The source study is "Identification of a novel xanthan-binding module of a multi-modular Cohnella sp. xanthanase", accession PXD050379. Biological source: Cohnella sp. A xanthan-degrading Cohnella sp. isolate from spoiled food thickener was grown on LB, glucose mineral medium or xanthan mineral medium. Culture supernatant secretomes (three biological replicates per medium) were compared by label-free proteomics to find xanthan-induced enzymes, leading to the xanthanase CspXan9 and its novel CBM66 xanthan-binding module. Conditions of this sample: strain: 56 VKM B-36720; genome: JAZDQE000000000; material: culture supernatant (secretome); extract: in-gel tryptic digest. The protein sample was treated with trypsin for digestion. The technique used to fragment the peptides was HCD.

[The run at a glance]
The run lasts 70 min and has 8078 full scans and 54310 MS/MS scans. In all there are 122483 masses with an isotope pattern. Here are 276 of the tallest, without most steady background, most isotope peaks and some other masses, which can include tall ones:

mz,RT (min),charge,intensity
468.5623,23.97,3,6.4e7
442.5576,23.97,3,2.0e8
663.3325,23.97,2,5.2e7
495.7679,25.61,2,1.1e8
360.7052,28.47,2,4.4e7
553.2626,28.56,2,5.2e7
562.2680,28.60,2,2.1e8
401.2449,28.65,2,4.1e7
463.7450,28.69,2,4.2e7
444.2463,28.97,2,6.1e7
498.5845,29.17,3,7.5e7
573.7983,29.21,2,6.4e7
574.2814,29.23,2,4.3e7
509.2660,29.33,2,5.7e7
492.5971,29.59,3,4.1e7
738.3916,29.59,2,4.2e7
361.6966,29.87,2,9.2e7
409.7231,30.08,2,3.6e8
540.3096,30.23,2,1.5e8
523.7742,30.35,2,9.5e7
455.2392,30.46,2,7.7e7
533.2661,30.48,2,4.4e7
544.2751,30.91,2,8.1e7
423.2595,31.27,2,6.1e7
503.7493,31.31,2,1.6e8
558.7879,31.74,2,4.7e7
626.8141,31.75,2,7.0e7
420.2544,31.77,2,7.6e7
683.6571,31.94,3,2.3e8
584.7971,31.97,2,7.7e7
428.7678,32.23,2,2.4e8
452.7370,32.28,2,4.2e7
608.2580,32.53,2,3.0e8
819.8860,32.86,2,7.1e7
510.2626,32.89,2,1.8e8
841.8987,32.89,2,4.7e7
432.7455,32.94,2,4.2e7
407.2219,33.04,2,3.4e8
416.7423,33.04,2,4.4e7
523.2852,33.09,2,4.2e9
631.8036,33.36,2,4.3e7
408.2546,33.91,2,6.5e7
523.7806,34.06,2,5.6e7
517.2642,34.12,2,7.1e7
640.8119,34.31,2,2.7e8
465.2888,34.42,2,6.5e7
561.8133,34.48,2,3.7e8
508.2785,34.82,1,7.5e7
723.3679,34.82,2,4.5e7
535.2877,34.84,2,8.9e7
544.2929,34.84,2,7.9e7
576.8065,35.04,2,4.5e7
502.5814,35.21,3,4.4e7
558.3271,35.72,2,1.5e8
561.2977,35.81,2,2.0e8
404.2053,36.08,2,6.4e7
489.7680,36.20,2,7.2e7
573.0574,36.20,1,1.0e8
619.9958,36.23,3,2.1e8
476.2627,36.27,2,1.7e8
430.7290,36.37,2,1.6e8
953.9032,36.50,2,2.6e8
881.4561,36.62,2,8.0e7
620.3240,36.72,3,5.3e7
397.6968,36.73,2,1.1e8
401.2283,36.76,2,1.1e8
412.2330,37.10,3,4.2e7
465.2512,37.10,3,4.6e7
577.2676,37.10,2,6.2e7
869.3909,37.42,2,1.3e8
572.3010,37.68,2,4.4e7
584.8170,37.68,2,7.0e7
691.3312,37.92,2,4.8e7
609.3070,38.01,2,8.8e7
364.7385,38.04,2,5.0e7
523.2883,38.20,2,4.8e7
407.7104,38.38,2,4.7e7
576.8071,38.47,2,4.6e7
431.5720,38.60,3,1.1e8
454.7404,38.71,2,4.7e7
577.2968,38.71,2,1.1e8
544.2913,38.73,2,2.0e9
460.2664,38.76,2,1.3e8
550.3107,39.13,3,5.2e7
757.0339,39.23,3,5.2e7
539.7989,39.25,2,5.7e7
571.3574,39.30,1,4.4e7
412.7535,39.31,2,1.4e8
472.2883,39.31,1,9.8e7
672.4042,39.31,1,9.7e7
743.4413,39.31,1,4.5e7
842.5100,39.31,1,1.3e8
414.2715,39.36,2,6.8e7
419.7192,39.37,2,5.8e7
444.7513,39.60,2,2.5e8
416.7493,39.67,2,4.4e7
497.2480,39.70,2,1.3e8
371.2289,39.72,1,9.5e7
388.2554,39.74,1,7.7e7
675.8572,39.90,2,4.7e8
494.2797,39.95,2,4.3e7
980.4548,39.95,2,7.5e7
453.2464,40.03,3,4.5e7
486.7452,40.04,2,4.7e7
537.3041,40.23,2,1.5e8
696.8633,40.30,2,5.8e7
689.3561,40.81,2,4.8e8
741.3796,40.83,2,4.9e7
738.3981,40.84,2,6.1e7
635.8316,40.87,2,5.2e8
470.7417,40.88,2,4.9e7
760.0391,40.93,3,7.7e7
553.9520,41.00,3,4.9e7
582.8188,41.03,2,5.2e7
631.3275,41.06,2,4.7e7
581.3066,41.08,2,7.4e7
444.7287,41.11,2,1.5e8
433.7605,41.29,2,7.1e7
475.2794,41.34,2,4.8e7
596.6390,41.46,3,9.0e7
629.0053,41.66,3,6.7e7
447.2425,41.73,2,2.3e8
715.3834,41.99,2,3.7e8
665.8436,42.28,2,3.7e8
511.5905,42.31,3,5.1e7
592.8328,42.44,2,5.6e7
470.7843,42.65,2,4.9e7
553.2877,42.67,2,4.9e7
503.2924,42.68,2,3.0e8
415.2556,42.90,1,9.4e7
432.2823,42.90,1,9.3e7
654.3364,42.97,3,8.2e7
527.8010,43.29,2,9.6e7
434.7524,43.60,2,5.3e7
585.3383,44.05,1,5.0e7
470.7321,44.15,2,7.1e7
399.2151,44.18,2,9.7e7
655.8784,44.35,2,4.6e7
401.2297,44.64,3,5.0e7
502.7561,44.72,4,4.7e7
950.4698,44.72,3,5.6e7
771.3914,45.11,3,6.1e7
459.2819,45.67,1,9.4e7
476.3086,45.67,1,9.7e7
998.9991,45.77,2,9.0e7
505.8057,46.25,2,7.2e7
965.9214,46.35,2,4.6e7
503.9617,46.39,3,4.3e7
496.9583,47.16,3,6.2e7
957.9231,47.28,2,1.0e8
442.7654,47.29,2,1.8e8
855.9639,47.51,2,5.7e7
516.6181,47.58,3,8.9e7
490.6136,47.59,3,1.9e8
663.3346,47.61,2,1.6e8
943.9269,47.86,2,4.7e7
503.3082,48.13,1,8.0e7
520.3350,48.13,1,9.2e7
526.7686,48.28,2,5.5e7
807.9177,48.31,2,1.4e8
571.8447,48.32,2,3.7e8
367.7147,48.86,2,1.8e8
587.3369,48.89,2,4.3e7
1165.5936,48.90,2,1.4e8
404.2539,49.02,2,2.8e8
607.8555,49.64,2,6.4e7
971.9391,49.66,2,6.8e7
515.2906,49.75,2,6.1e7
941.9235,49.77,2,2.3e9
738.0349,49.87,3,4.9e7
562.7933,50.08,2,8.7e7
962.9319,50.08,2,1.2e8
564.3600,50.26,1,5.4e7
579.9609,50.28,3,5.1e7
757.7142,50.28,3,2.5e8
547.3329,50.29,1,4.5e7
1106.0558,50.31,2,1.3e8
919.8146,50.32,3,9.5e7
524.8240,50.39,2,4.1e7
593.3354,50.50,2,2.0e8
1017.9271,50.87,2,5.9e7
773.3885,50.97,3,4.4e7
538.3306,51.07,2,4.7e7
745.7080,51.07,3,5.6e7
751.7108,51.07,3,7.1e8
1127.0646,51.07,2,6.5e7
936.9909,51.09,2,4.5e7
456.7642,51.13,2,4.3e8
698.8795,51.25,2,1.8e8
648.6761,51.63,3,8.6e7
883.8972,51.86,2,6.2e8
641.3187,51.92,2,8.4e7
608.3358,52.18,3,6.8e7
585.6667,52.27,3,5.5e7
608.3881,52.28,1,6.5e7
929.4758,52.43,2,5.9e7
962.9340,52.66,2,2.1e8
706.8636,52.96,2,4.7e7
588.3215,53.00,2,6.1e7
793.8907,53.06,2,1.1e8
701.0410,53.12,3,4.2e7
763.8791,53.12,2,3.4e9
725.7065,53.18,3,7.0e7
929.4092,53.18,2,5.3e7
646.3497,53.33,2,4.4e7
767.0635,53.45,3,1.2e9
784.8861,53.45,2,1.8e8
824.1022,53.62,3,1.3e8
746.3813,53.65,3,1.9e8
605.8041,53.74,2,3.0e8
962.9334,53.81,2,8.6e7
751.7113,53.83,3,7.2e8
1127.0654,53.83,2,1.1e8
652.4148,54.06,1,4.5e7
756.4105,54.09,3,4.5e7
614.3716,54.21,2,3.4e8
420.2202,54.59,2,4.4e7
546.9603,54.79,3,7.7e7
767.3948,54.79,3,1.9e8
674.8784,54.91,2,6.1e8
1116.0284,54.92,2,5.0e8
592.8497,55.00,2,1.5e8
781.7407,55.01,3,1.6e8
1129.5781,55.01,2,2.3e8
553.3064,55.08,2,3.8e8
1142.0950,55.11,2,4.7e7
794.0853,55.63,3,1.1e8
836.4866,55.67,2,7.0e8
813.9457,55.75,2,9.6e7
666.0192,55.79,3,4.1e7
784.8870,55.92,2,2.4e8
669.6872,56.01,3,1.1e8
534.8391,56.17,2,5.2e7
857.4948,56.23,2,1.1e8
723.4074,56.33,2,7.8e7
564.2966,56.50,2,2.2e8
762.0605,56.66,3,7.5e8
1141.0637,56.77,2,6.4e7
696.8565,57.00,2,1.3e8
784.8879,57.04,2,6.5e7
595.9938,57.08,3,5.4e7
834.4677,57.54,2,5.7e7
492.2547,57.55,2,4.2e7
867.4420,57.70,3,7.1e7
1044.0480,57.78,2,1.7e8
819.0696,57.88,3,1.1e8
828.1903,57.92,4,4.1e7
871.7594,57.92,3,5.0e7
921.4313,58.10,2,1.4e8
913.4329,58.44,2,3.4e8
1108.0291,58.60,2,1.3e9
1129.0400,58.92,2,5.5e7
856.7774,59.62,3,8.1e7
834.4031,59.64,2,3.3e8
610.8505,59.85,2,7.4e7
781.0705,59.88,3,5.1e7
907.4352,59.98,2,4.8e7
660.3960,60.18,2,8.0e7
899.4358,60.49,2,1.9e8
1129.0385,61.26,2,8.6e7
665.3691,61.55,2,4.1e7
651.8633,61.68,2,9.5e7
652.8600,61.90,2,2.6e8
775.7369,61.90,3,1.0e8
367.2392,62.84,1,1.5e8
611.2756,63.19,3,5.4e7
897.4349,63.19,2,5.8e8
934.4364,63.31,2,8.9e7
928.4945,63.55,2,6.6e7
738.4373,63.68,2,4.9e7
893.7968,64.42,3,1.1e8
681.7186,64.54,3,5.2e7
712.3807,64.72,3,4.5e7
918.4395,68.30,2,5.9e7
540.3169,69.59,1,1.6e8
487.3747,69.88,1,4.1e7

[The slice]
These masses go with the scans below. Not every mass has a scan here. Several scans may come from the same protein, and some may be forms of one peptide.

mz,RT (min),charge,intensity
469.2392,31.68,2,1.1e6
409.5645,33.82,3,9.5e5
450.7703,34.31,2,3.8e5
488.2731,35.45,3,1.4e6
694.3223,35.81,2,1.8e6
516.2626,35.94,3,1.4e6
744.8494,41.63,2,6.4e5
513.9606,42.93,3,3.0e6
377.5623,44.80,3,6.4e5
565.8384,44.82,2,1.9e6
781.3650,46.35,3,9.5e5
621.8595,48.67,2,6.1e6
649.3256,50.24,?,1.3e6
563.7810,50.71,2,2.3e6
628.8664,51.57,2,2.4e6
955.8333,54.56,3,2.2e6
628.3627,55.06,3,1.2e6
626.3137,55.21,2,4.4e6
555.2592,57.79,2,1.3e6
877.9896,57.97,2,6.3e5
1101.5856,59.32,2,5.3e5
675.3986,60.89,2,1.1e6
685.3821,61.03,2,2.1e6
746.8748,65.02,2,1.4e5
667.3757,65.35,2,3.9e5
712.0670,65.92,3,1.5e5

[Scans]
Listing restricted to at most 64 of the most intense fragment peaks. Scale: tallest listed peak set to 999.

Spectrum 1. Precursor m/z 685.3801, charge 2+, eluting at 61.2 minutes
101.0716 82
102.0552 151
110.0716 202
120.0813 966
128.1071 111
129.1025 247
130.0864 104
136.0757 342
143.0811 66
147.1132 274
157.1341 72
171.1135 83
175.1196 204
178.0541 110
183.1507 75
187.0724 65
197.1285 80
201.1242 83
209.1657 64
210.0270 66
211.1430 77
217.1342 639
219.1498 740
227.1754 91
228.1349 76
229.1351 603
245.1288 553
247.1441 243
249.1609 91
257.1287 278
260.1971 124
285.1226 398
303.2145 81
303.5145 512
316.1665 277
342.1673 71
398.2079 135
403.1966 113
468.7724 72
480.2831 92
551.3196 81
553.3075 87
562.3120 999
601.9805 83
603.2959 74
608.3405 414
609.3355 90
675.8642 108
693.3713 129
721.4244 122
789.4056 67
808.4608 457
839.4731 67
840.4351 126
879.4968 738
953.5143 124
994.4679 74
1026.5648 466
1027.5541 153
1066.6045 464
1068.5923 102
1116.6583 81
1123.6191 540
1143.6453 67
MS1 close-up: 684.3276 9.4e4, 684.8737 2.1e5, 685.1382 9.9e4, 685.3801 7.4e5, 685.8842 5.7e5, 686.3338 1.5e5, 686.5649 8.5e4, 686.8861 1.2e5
Candidate: VFPFASLGAGYLK
ID confidence: 99%
Labelled peaks:
y1: 147.1132
y2: 260.1971
y4: 480.2831
y5: 551.3196
y6: 608.3405
y7: 721.4244
y8: 808.4608
y9: 879.4968
y10: 1026.5648
y11: 1123.6191
b2: 247.1441
y1-H2O: 129.1025
y1-NH3: 130.0864
y11-H2O(2+): 553.3075
b2-H2O: 229.1351
a2: 219.1498
int. LG: 171.1135
int. SL: 201.1242
int. FP-CO: 217.1342
int. FP: 245.1288
int. PFA: 316.1665
int. PFAS: 403.1966
immonium F: 120.0813
immonium Y: 136.0757

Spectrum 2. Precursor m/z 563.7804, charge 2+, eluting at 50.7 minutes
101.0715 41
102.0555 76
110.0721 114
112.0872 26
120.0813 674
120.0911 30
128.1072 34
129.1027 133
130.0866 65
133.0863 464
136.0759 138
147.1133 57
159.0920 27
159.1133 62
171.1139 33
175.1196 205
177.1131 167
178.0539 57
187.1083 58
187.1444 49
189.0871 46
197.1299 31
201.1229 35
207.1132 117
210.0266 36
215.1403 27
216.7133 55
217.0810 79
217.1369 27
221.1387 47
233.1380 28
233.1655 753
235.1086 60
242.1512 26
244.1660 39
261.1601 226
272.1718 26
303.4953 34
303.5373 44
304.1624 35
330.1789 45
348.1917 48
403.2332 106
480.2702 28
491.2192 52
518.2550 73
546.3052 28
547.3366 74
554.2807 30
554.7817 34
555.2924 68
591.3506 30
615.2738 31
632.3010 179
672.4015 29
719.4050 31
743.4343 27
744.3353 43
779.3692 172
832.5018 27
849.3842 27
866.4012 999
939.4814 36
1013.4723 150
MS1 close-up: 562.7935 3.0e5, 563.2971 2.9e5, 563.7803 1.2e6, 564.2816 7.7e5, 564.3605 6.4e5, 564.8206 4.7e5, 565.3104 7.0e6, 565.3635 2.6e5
Candidate: LFSFNDVER
ID confidence: 99%
Labelled peaks:
y1: 175.1196
y2: 304.1624
y3: 403.2332
y4: 518.2550
y5: 632.3010
y6: 779.3692
y7: 866.4012
y8: 1013.4723
b2: 261.1601
b3: 348.1917
y5-NH3: 615.2738
y7-NH3: 849.3842
b3-H2O: 330.1789
a2: 233.1655
parent-H2O(2+): 554.7817
int. FS-CO: 207.1132
int. FS: 235.1086
immonium E: 102.0555
immonium R-NH3: 112.0872
immonium F: 120.0813

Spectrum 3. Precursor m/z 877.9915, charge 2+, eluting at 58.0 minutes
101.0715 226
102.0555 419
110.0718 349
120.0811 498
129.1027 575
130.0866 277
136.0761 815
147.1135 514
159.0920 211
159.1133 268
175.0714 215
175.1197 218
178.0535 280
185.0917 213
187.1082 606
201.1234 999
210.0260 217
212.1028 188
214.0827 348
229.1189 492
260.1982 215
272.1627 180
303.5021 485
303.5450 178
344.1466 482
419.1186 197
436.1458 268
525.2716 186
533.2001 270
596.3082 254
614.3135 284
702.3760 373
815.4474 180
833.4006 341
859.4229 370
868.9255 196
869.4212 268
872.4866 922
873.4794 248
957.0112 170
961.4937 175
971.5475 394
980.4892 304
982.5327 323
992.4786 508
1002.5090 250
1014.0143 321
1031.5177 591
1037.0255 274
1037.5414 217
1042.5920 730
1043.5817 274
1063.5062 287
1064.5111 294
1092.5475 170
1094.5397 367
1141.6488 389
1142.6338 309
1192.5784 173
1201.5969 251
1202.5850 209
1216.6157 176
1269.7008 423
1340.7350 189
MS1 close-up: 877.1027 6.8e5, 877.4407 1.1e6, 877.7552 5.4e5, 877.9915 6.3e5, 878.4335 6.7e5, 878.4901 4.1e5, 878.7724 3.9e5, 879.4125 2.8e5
Candidate: SVLDAGAVAVGLGGNLVDK
ID confidence: 99%
Labelled peaks:
y1: 147.1135
y7: 702.3760
y8: 815.4474
y9: 872.4866
y10: 971.5475
y11: 1042.5920
y12: 1141.6488
y14: 1269.7008
y15: 1340.7350
b2: 187.1082
b7: 614.3135
y1-H2O: 129.1027
y1-NH3: 130.0866
b6-H2O: 525.2716
b7-H2O: 596.3082
a2: 159.1133

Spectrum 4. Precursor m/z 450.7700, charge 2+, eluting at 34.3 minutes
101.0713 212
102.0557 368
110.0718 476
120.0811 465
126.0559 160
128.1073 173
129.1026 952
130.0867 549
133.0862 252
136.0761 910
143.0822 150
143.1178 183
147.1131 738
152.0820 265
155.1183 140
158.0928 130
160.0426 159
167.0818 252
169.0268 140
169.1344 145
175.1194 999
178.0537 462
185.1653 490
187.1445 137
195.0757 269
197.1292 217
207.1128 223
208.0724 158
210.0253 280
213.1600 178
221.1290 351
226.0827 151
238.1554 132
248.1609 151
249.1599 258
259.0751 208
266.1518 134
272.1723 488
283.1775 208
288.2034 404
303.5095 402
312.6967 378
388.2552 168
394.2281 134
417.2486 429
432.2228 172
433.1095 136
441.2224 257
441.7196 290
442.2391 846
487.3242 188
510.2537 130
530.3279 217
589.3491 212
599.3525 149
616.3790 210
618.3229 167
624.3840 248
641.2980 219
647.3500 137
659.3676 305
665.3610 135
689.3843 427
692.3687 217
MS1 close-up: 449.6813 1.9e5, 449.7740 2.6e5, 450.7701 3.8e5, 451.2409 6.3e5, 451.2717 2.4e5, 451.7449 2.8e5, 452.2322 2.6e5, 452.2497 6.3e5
Candidate: LYHVLGAK
ID confidence: 85%
Also possible: other, probability 15%
Labelled peaks:
y1: 147.1131
y4: 388.2552
y5: 487.3242
y6: 624.3840
y6(2+): 312.6967
y7(2+): 394.2281
y1-H2O: 129.1026
y1-NH3: 130.0867
a2: 249.1599
immonium H: 110.0718
immonium Y: 136.0761

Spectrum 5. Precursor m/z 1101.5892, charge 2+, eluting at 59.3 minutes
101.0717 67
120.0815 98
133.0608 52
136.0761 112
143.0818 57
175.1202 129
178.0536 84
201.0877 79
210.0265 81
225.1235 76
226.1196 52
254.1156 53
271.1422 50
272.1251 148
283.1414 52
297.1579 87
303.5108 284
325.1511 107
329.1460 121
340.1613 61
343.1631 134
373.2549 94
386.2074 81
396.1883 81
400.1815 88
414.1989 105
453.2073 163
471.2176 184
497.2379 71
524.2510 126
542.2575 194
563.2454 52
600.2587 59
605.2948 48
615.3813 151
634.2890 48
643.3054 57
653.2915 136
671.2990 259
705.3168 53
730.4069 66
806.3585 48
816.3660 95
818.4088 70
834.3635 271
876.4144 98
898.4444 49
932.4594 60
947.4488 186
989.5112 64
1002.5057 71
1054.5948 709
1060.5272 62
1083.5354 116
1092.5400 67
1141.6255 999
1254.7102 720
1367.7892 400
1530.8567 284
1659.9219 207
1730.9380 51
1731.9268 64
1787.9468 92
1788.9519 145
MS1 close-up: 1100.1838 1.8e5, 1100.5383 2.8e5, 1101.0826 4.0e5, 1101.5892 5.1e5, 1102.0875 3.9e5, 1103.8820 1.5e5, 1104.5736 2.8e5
Candidate: EAAAAGAEYIISPNLDLEVVR picked at isotope +1
ID confidence: 99%
Labelled peaks:
y1: 175.1202
y3: 373.2549
y5: 615.3813
y6: 730.4069
y9: 1054.5948
y10: 1141.6255
y11: 1254.7102
y12: 1367.7892
y13: 1530.8567
y14: 1659.9219
y15: 1730.9380
y16: 1787.9468
b2: 201.0877
b3: 272.1251
b4: 343.1631
b5: 414.1989
b6: 471.2176
b7: 542.2575
b8: 671.2990
b9: 834.3635
b10: 947.4488
b11: 1060.5272
b3-H2O: 254.1156
b4-H2O: 325.1511
b5-H2O: 396.1883
b6-H2O: 453.2073
b7-H2O: 524.2510
b8-H2O: 653.2915
b9-H2O: 816.3660
a8: 643.3054
int. AA: 143.0818
int. AAAG: 271.1422
int. AGAE: 329.1460
immonium Y: 136.0761
y15 M+1: 1731.9268
y16 M+1: 1788.9519

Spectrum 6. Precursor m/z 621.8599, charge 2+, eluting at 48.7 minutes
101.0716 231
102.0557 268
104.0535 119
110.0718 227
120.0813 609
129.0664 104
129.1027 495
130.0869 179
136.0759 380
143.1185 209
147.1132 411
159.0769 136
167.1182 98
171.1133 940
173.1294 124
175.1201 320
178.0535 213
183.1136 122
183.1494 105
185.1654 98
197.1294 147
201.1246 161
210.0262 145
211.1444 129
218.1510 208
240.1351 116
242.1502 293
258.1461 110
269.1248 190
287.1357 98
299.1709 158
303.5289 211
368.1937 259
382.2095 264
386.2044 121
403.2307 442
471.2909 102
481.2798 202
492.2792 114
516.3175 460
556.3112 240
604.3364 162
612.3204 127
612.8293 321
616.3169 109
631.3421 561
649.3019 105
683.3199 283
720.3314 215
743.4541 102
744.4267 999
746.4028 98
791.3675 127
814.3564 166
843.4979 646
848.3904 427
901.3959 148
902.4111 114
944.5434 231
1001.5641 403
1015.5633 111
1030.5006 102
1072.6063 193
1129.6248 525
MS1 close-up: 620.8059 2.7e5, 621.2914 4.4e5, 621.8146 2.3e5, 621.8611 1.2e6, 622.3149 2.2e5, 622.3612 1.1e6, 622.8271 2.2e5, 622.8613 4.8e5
Candidate: IGAGTVLDLGQAK
ID confidence: 85%
Also possible: IGAGTVLDIGQAK, probability 15%
Labelled peaks (first sequence):
y1: 147.1132
y2: 218.1510
y4: 403.2307
y5: 516.3175
y6: 631.3421
y7: 744.4267
y8: 843.4979
y9: 944.5434
y10: 1001.5641
y11: 1072.6063
y12: 1129.6248
b2: 171.1133
b3: 242.1502
b4: 299.1709
y1-H2O: 129.1027
y1-NH3: 130.0869
y2-NH3: 201.1246
y4-NH3: 386.2044
y10-H2O(2+): 492.2792
y12-H2O(2+): 556.3112
b5-H2O: 382.2095
b6-H2O: 481.2798
a2: 143.1185
int. GA: 129.0664
int. GT: 159.0769
int. GTV-H2O: 240.1351
int. GTV: 258.1461
int. GAGT: 287.1357
immonium Q: 101.0716

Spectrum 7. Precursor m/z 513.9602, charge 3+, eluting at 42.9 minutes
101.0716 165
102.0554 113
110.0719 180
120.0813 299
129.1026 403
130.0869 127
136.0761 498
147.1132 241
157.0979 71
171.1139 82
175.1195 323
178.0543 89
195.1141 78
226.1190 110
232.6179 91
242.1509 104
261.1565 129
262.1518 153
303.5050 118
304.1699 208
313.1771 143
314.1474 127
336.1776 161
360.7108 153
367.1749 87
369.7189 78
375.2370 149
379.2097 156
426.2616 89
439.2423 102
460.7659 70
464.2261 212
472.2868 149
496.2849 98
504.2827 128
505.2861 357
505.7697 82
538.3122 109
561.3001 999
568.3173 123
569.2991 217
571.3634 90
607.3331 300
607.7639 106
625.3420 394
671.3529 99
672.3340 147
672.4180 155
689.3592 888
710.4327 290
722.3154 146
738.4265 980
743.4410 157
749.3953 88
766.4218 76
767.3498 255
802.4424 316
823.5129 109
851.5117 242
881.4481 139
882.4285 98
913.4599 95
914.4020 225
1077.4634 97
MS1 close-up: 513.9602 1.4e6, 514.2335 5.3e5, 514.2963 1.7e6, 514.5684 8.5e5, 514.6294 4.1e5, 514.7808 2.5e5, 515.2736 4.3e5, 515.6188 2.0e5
Candidate: RPGQVSLIQGELSR
ID confidence: 99%
Labelled peaks:
y1: 175.1195
y2: 262.1518
y3: 375.2370
y4: 504.2827
y5: 561.3001
y6: 689.3592
y7: 802.4424
b4: 439.2423
b5: 538.3122
b6: 625.3420
b6(2+): 313.1771
b7: 738.4265
b7(2+): 369.7189
b8: 851.5117
b8(2+): 426.2616
y6-H2O: 671.3529
y6-NH3: 672.3340
y6-H2O(2+): 336.1776
b6-H2O: 607.3331
b6-H2O(2+): 304.1699
b7-H2O(2+): 360.7108
a7: 710.4327
a8: 823.5129
int. IQ: 242.1509
immonium Q: 101.0716
immonium E: 102.0554

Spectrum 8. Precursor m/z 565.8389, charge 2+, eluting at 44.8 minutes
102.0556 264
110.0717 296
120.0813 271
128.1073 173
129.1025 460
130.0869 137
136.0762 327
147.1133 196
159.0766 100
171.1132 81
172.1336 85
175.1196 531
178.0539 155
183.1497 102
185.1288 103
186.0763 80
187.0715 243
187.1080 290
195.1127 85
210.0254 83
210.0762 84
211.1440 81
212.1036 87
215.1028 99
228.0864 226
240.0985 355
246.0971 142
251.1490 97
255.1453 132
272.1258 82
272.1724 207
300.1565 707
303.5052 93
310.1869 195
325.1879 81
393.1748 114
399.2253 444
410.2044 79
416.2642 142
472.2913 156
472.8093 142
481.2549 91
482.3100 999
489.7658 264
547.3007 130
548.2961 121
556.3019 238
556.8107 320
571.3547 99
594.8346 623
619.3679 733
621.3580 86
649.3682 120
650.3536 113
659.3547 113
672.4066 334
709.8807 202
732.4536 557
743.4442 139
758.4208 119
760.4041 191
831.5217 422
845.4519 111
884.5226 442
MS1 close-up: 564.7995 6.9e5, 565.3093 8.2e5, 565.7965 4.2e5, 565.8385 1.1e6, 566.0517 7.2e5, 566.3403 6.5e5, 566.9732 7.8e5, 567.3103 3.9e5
Candidate: DAIVLHPLPR
ID confidence: 99%
Labelled peaks:
y1: 175.1196
y2: 272.1724
y4: 482.3100
y5: 619.3679
y5(2+): 310.1869
y6: 732.4536
y7: 831.5217
y7(2+): 416.2642
y8(2+): 472.8093
b2: 187.0715
b3: 300.1565
b4: 399.2253
b6: 649.3682
b6(2+): 325.1879
y2-NH3: 255.1453
a2: 159.0766
int. PL-CO: 183.1497
int. AI: 185.1288
int. PL: 211.1440
int. LH: 251.1490
immonium H: 110.0717

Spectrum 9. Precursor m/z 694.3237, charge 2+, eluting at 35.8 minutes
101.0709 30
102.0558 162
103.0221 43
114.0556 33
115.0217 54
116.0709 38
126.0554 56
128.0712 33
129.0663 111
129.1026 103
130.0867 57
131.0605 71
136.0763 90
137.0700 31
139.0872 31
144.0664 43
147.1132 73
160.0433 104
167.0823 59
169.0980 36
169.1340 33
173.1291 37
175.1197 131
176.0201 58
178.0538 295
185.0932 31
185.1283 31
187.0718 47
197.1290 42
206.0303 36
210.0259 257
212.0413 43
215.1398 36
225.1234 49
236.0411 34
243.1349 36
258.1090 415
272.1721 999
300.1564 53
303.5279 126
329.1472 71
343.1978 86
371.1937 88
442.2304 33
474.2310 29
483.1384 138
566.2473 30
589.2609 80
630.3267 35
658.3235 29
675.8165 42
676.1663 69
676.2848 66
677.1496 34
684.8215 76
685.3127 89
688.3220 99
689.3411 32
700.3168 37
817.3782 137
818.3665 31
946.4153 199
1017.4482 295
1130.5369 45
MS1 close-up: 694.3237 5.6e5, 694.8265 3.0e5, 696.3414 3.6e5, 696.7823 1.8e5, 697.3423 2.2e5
Candidate: no peptide assigned

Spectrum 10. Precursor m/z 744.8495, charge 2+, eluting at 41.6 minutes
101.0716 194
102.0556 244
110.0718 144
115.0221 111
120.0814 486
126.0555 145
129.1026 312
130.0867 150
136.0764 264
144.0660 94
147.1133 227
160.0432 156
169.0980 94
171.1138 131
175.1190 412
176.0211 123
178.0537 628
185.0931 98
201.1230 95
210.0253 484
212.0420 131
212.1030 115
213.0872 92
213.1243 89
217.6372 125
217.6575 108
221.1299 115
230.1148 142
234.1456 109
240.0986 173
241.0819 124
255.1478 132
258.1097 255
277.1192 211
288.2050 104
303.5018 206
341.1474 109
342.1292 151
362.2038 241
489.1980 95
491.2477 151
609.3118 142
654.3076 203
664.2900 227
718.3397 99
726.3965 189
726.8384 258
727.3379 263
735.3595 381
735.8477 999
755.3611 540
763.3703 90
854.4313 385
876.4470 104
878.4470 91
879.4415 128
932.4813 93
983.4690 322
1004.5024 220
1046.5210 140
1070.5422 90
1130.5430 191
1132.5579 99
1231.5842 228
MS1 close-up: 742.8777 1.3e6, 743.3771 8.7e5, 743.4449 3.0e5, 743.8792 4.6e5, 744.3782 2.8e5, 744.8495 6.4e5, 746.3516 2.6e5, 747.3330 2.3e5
Candidate: QETFEVTYEGASK
ID confidence: 99%
Labelled peaks:
y1: 147.1133
y2: 234.1456
y4: 362.2038
y5: 491.2477
y6: 654.3076
y7: 755.3611
y8: 854.4313
y9: 983.4690
y10: 1130.5430
y11: 1231.5842
b2: 258.1097
y1-H2O: 129.1026
y1-NH3: 130.0867
b2-H2O: 240.0986
b2-NH3: 241.0819
b3-H2O: 341.1474
b3-NH3: 342.1292
b4-NH3: 489.1980
a1: 101.0716
a2: 230.1148
parent-H2O(2+): 735.8477
int. VT: 201.1230
int. FE: 277.1192
immonium E: 102.0556
immonium F: 120.0814
immonium Y: 136.0764

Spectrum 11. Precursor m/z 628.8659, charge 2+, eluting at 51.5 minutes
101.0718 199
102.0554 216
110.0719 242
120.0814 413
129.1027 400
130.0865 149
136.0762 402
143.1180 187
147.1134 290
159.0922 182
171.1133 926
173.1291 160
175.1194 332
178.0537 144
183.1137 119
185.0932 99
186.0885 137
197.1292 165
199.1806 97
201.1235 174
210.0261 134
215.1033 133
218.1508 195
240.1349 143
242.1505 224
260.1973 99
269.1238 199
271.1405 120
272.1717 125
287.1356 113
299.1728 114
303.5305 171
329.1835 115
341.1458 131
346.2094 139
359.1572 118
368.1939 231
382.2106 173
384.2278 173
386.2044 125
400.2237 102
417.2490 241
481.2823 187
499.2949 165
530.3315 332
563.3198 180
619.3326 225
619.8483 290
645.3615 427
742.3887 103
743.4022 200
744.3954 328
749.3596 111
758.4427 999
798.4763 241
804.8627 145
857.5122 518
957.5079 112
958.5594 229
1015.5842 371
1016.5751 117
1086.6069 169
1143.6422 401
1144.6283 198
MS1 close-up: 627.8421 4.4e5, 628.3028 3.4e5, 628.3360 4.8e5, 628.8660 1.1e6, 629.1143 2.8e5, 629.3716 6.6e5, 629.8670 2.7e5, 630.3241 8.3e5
Candidate: no confident match

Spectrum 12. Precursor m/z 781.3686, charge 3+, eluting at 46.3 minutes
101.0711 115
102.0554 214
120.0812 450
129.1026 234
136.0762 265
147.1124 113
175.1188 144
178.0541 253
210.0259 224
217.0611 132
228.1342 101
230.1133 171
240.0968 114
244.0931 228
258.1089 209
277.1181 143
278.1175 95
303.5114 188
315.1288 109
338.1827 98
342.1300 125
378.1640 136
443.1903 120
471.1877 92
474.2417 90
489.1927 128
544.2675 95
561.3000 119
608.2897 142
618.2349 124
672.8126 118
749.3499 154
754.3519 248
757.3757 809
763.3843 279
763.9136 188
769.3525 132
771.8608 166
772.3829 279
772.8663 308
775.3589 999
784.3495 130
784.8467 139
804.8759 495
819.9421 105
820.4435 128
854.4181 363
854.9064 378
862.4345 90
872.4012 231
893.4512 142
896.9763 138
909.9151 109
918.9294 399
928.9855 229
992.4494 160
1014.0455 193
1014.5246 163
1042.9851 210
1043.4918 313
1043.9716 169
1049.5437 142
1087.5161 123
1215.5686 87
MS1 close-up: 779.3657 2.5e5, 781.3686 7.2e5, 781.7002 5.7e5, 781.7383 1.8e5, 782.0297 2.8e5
Candidate: QETFEVTYEGASKDPWGNQR
ID confidence: 99%
Labelled peaks:
y1: 175.1188
y4: 474.2417
y6: 757.3757
y7: 872.4012
y9: 1087.5161
y9(2+): 544.2675
y11: 1215.5686
y11(2+): 608.2897
y12(2+): 672.8126
y13(2+): 754.3519
y14(2+): 804.8759
y15(2+): 854.4181
y16(2+): 918.9294
y17(2+): 992.4494
y18(2+): 1042.9851
b2: 258.1089
y16-H2O(2+): 909.9151
b2-H2O: 240.0968
b3-NH3: 342.1300
b4-NH3: 489.1927
b5-NH3: 618.2349
b14-H2O(2+): 784.3495
b14-NH3(2+): 784.8467
a1: 101.0711
a2: 230.1133
parent-H2O(3+): 775.3589
int. FE: 277.1181
int. ETF: 378.1640
immonium E: 102.0554
immonium F: 120.0812
immonium Y: 136.0762
y18(2+) M+1: 1043.4918

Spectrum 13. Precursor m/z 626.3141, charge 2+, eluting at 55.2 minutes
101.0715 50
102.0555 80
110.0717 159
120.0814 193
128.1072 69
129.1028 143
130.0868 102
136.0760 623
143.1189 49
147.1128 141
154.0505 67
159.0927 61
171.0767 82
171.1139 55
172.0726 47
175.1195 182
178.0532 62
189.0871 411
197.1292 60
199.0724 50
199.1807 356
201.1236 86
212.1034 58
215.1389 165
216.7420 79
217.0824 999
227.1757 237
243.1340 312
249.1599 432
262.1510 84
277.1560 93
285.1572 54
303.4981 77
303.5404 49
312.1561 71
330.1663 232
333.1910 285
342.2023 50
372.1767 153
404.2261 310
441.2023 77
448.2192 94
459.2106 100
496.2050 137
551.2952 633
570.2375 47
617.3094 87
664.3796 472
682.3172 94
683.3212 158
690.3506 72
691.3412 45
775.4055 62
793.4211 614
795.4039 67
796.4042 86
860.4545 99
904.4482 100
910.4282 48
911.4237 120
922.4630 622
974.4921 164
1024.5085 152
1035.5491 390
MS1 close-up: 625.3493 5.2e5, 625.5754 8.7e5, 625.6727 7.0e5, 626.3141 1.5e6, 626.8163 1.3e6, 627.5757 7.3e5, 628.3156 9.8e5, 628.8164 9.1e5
Candidate: SELEELFAASR
ID confidence: 99%
Labelled peaks:
y1: 175.1195
y2: 262.1510
y3: 333.1910
y4: 404.2261
y5: 551.2952
y6: 664.3796
y7: 793.4211
y8: 922.4630
y9: 1035.5491
b2: 217.0824
b3: 330.1663
b4: 459.2106
y7-H2O: 775.4055
y8-H2O: 904.4482
b2-H2O: 199.0724
b3-H2O: 312.1561
b4-H2O: 441.2023
b5-H2O: 570.2375
b6-H2O: 683.3212
a2: 189.0871
parent-H2O(2+): 617.3094
int. EL-CO: 215.1389
int. EL: 243.1340
int. ELE: 372.1767
immonium E: 102.0555
immonium F: 120.0814

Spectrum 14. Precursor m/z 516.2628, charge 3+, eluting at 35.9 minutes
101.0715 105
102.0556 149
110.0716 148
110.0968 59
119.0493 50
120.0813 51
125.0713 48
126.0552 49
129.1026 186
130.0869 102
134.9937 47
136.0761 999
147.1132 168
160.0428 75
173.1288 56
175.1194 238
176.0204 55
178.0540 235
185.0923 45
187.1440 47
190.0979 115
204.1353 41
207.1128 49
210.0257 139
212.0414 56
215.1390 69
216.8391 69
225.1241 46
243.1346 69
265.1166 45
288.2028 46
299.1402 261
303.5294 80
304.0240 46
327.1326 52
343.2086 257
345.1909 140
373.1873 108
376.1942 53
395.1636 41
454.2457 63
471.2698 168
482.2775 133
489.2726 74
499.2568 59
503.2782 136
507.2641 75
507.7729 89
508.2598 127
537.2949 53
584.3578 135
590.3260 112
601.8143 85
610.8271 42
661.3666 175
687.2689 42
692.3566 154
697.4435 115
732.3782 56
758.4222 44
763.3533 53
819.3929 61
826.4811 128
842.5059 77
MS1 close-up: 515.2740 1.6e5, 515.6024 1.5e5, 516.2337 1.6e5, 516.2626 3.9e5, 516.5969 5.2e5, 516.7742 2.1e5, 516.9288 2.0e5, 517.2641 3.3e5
Candidate: YYEQHELIQPAR
ID confidence: 99%
Labelled peaks:
y1: 175.1194
y3: 343.2086
y4: 471.2698
y5: 584.3578
y6: 697.4435
y7: 826.4811
y8(2+): 482.2775
y10(2+): 610.8271
y11(2+): 692.3566
b2: 327.1326
y4-NH3: 454.2457
y9-H2O(2+): 537.2949
y10-H2O(2+): 601.8143
a2: 299.1402
int. EL-CO: 215.1390
int. EL-H2O: 225.1241
int. EL: 243.1346
immonium Q: 101.0715
immonium E: 102.0556
immonium H: 110.0716
immonium Y: 136.0761

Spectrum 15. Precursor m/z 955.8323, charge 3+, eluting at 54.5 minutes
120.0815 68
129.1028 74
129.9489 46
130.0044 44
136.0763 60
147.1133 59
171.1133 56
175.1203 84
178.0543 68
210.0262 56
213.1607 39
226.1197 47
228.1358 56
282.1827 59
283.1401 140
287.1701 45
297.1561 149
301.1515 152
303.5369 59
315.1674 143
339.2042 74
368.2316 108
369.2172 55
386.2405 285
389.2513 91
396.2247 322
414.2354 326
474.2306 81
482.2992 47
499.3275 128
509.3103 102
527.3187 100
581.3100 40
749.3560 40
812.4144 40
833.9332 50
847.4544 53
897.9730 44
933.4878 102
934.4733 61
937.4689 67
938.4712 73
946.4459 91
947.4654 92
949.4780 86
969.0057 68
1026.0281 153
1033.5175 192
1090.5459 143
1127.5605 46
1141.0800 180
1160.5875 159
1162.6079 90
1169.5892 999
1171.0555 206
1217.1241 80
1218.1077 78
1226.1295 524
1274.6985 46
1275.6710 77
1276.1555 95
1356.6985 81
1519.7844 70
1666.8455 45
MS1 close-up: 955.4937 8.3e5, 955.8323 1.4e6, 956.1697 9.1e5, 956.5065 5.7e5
Candidate: LGGSVIGTENAAQFSSAIKGETLEDTIR picked at isotope +1
ID confidence: 99%
Labelled peaks:
y1: 175.1203
y3: 389.2513
y7: 847.4544
y9: 1033.5175
y10(2+): 581.3100
y11: 1274.6985
y14: 1519.7844
y15(2+): 833.9332
y16(2+): 897.9730
y17(2+): 933.4878
y18(2+): 969.0057
y19(2+): 1026.0281
y20(2+): 1090.5459
y21(2+): 1141.0800
y22(2+): 1169.5892
y23(2+): 1226.1295
y24(2+): 1275.6710
b2: 171.1133
b3: 228.1358
b4: 315.1674
b5: 414.2354
b6: 527.3187
y22-H2O(2+): 1160.5875
y23-H2O(2+): 1217.1241
b4-H2O: 297.1561
b5-H2O: 396.2247
b6-H2O: 509.3103
a4: 287.1701
a5: 386.2405
a6: 499.3275
int. VI: 213.1607
int. GGSV: 301.1515
immonium F: 120.0815

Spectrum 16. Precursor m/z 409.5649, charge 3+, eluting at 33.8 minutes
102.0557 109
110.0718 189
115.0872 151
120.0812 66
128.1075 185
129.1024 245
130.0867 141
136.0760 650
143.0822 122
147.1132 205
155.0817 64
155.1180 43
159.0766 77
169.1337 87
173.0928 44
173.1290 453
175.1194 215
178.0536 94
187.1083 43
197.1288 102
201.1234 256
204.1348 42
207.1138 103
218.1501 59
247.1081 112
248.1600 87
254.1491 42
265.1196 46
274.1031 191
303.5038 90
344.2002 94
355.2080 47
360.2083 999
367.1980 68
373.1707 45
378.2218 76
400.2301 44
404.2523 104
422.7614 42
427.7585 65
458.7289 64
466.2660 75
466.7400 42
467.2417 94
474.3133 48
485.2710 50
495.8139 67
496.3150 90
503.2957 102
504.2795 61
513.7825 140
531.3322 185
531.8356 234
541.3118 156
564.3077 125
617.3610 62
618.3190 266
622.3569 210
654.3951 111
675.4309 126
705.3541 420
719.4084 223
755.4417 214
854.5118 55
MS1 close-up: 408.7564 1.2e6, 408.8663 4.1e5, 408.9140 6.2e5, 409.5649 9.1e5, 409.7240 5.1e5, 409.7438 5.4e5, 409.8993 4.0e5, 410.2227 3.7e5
Candidate: VTGDVTLHGVTK
ID confidence: 99%
Labelled peaks:
y1: 147.1132
y2: 248.1600
y4: 404.2523
y5: 541.3118
y6: 654.3951
y7: 755.4417
y7(2+): 378.2218
y8: 854.5118
y8(2+): 427.7585
y9(2+): 485.2710
y10(2+): 513.7825
y11(2+): 564.3077
b2: 201.1234
b4: 373.1707
y1-H2O: 129.1024
y1-NH3: 130.0867
a2: 173.1290
int. TGD: 274.1031
immonium H: 110.0718

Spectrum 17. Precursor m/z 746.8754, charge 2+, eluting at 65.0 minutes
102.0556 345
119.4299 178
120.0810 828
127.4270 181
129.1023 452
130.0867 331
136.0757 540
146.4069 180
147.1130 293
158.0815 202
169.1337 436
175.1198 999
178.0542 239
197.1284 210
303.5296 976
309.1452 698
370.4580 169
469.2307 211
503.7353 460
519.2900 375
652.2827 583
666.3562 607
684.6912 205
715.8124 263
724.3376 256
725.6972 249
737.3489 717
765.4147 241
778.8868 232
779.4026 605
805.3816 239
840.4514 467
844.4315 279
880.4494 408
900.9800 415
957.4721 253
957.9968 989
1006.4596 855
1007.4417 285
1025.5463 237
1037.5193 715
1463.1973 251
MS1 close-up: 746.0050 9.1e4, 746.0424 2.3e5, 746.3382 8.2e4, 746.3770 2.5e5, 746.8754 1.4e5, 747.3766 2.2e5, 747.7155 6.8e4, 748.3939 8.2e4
Candidate: unknown

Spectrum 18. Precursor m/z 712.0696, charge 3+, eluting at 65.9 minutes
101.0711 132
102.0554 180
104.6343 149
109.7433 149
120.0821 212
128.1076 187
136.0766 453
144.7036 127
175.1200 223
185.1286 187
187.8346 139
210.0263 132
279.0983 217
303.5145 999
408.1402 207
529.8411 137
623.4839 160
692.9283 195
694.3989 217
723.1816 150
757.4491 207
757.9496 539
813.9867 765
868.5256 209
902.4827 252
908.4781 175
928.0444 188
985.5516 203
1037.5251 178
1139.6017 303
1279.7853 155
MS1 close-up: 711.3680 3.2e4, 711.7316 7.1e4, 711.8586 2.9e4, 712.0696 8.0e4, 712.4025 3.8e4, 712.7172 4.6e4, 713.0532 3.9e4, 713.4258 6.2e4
Candidate: YDEVLEVLDKLRPFLQR picked at isotope +1
ID confidence: 90%
Labelled peaks:
y1: 175.1200
y11(2+): 692.9283
y12(2+): 757.4491
y13(2+): 813.9867
y15(2+): 928.0444
y16(2+): 985.5516
b2: 279.0983
b3: 408.1402
immonium Q: 101.0711
immonium E: 102.0554
immonium F: 120.0821
immonium Y: 136.0766
y12(2+) M+1: 757.9496

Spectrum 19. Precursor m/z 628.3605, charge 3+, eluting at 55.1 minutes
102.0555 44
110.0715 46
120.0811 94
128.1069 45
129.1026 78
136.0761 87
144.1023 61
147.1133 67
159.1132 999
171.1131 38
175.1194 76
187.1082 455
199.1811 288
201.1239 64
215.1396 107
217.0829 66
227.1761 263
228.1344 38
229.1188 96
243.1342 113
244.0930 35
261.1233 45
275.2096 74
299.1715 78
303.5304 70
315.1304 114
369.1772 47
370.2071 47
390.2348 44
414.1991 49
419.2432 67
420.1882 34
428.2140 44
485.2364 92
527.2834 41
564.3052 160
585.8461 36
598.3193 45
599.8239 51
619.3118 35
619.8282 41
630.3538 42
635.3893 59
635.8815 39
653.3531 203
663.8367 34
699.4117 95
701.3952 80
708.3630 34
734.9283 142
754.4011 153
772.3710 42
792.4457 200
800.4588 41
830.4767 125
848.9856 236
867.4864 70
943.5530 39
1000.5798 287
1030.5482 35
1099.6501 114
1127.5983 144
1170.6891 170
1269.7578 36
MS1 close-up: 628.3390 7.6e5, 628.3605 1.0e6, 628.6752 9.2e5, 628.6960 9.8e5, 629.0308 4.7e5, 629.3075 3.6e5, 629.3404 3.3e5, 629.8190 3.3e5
Compared with scan 3, this peptide measures about 128.09 Da heavier. Shared peaks include scan 3's b2 and y1. Moved by the same mass: scan 3's y7 to 830.4767 (y8 here), y8 to 943.5530 (y9 here), y9 to 1000.5798 (y10 here), y10 to 1099.6501 (y11 here), y11 to 1170.6891 (y12 here).
Candidate: SVLDAGAVAVGLGGNLVDKK
ID confidence: 99%
Labelled peaks:
y1: 147.1133
y2: 275.2096
y3: 390.2348
y8: 830.4767
y9: 943.5530
y10: 1000.5798
y11: 1099.6501
y12: 1170.6891
y12(2+): 585.8461
y13: 1269.7578
y13(2+): 635.3893
y15(2+): 699.4117
y16(2+): 734.9283
y17(2+): 792.4457
y18(2+): 848.9856
b2: 187.1082
y1-H2O: 129.1026
a2: 159.1132
int. AV: 171.1131
int. LD-CO: 201.1239
int. NL: 228.1344
int. LD: 229.1188
int. DAG: 244.0930
int. AGAV: 299.1715
int. DAGA: 315.1304

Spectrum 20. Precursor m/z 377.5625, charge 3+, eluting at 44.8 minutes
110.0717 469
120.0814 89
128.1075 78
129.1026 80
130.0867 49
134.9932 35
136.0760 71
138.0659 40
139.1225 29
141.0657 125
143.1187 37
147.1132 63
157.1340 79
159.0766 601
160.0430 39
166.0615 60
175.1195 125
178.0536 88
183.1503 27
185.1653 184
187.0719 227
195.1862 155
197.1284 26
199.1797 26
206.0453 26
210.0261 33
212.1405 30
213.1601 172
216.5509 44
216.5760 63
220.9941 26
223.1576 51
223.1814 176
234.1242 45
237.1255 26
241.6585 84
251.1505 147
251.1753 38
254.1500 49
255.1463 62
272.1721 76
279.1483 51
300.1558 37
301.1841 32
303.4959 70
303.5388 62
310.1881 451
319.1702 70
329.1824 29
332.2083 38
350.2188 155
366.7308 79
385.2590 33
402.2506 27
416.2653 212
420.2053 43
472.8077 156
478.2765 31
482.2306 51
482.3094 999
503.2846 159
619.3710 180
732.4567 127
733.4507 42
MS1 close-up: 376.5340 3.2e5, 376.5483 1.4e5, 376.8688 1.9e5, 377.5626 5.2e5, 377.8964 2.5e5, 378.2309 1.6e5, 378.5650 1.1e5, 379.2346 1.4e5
Same neutral mass as scan 8, in a different charge state and at about the same time. The peaks in common include that scan's y1, y2, y4, y5, y5(2+), y6, y7(2+) and y8(2+).
Candidate: DAIVLHPLPR
ID confidence: 99%
Labelled peaks:
y1: 175.1195
y2: 272.1721
y3: 385.2590
y4: 482.3094
y4(2+): 241.6585
y5: 619.3710
y5(2+): 310.1881
y6: 732.4567
y6(2+): 366.7308
y7(2+): 416.2653
y8(2+): 472.8077
b2: 187.0719
b3: 300.1558
y2-NH3: 255.1463
a2: 159.0766
int. IV-CO: 185.1653
int. IV: 213.1601
int. LH-CO: 223.1576
int. LH: 251.1505
int. VLH: 350.2188
immonium H: 110.0717

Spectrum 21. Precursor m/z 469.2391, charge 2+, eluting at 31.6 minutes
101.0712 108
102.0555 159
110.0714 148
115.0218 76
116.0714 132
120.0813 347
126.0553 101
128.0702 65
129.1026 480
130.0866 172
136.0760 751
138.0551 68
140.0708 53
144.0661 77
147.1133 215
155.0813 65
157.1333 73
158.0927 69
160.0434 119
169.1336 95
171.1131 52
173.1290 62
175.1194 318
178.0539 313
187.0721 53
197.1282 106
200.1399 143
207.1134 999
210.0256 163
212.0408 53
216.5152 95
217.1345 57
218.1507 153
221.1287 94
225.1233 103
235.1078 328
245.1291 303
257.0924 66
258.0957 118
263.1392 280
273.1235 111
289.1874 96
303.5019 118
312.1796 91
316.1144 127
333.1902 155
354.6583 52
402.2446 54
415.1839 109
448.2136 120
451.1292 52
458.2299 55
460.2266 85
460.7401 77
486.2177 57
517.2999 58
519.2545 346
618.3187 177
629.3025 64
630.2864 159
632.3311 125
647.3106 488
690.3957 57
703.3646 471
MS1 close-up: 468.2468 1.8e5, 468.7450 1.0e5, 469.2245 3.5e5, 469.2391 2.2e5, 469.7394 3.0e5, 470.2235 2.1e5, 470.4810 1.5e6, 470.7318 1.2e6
Candidate: AYADEVAKA
ID confidence: 98%
Labelled peaks:
y2: 218.1507
y3: 289.1874
y5: 517.2999
y6: 632.3311
y7: 703.3646
b2: 235.1078
y2-H2O: 200.1399
a2: 207.1134
parent-H2O(2+): 460.2266
int. ADE: 316.1144
int. ADEV: 415.1839
immonium E: 102.0555
immonium Y: 136.0760

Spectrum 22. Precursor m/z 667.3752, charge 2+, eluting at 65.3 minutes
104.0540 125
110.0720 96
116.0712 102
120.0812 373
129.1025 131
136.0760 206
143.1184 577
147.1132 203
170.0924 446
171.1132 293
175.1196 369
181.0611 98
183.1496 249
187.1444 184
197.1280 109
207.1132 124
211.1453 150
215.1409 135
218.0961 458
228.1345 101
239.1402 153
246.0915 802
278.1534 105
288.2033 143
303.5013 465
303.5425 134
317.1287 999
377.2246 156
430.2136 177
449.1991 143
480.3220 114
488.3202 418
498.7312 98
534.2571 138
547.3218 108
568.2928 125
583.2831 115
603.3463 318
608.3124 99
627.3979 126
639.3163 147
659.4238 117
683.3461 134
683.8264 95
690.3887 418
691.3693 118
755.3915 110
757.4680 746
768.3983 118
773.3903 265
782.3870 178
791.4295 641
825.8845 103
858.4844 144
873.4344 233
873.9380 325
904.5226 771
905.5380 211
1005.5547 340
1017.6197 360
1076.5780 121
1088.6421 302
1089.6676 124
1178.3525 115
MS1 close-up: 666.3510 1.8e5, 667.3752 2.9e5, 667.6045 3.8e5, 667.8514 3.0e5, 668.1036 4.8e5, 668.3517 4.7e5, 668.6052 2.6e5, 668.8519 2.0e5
Candidate: NMALFPIGIVMK
ID confidence: 99%
Labelled peaks:
y1: 147.1132
y2: 278.1534
y3: 377.2246
y5: 547.3218
y7: 757.4680
y8: 904.5226
y9: 1017.6197
y10: 1088.6421
b2: 246.0915
b3: 317.1287
b4: 430.2136
y1-H2O: 129.1025
a2: 218.0961
int. PIGIV: 480.3220
immonium M: 104.0540
immonium F: 120.0812

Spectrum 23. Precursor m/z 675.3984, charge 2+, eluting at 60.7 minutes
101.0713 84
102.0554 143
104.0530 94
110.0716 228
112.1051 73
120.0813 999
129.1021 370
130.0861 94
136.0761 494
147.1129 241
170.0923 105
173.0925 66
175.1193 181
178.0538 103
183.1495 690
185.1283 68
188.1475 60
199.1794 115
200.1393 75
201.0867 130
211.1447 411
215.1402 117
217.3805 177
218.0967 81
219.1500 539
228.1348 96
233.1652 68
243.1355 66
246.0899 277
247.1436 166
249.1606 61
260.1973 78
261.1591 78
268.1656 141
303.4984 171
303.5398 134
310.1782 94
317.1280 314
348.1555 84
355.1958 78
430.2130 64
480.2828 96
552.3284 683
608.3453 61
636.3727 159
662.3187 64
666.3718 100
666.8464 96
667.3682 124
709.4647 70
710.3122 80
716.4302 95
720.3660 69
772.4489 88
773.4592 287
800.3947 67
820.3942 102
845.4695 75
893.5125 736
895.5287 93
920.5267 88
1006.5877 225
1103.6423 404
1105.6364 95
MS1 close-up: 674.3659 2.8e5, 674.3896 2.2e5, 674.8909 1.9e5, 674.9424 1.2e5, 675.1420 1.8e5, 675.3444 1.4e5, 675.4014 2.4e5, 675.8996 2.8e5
Candidate: VFPLGSLGVGYLK
ID confidence: 99%
Labelled peaks:
y1: 147.1129
y2: 260.1973
y4: 480.2828
y6: 636.3727
y9: 893.5125
y10: 1006.5877
y11: 1103.6423
y11(2+): 552.3284
b2: 247.1436
y1-H2O: 129.1021
y1-NH3: 130.0861
y6-NH3(2+): 310.1782
a2: 219.1500
int. PL-CO: 183.1495
int. PL: 211.1447
int. PLG: 268.1656
int. PLGS: 355.1958
immonium F: 120.0813
immonium Y: 136.0761

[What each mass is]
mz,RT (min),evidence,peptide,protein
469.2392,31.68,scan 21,AYADEVAKA,Bifunctional 4-hydroxy-2-oxoglutarate aldolase/2-dehydro-3-deoxy-phosphogluconate aldolase (A0ABT6TNF5)
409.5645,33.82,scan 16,VTGDVTLHGVTK,YceI family protein (A0ABT6TBK1)
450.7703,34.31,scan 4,LYHVLGAK,pyrB
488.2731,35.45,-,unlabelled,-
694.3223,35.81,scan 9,unlabelled,-
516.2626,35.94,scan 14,YYEQHELIQPAR,MerR family glutamine synthetase transcriptional repressor (A0A3D9JTT4)
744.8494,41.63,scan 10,QETFEVTYEGASK,YceI family protein (A0ABT6TBK1)
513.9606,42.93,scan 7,RPGQVSLIQGELSR,MerR family glutamine synthetase transcriptional repressor (A0A3D9JTT4)
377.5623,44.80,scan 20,DAIVLHPLPR,pyrB
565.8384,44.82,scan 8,DAIVLHPLPR,pyrB
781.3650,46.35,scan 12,QETFEVTYEGASKDPWGNQR,YceI family protein (A0ABT6TBK1)
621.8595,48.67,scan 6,IGAGTVLDLGQAK,Bifunctional 4-hydroxy-2-oxoglutarate aldolase/2-dehydro-3-deoxy-phosphogluconate aldolase (A0ABT6TNF5)
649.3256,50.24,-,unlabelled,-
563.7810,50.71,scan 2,LFSFNDVER,MerR family glutamine synthetase transcriptional repressor (A0A3D9JTT4)
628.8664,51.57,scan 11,unlabelled,-
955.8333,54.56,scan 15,LGGSVIGTENAAQFSSAIKGETLEDTIR picked at isotope +1,pyrB
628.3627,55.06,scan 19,SVLDAGAVAVGLGGNLVDKK,Bifunctional 4-hydroxy-2-oxoglutarate aldolase/2-dehydro-3-deoxy-phosphogluconate aldolase (A0ABT6TNF5)
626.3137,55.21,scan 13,SELEELFAASR,pyrB
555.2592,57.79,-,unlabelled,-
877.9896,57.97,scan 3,SVLDAGAVAVGLGGNLVDK,Bifunctional 4-hydroxy-2-oxoglutarate aldolase/2-dehydro-3-deoxy-phosphogluconate aldolase (A0ABT6TNF5)
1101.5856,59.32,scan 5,EAAAAGAEYIISPNLDLEVVR picked at isotope +1,Bifunctional 4-hydroxy-2-oxoglutarate aldolase/2-dehydro-3-deoxy-phosphogluconate aldolase (A0ABT6TNF5)
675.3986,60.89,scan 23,VFPLGSLGVGYLK,Bifunctional 4-hydroxy-2-oxoglutarate aldolase/2-dehydro-3-deoxy-phosphogluconate aldolase (A0ABT6TNF5)
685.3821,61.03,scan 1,VFPFASLGAGYLK,a variant or close relative of Bifunctional 4-hydroxy-2-oxoglutarate aldolase/2-dehydro-3-deoxy-phosphogluconate aldolase (A0ABT6TNF5)
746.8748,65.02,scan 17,unlabelled,-
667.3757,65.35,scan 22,NMALFPIGIVMK,MerR family glutamine synthetase transcriptional repressor (A0A3D9JTT4)
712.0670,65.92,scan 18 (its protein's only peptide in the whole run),YDEVLEVLDKLRPFLQR picked at isotope +1,NifU family protein (A0ABT6TBQ6) (rests on one peptide)

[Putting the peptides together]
- Scans 1, 3, 5, 6, 19, 21 and 23: 7 peptides of Bifunctional 4-hydroxy-2-oxoglutarate aldolase/2-dehydro-3-deoxy-phosphogluconate aldolase (KB449_20960, A0ABT6TNF5, Cohnella hashimotonis) or of its close relatives.
- Scans 2, 7, 14 and 22: 4 peptides of MerR family glutamine synthetase transcriptional repressor (DFP98_10979, A0A3D9JTT4, Cohnella phaseoli). These scans cover residues 8-19, 30-41, 48-56 and 119-132 of its 137 residues.
- Scans 4, 8, 13, 15 and 20: 4 peptides of Aspartate carbamoyltransferase (pyrB, A0ABT6TPK4, Cohnella hashimotonis). These scans cover residues 7-14, 19-29, 70-97 and 264-273 of its 311 residues.
- Scans 10, 12 and 16: 3 peptides of YceI family protein (KB449_04530, A0ABT6TBK1, Cohnella hashimotonis). These scans cover residues 101-132 of its 176 residues.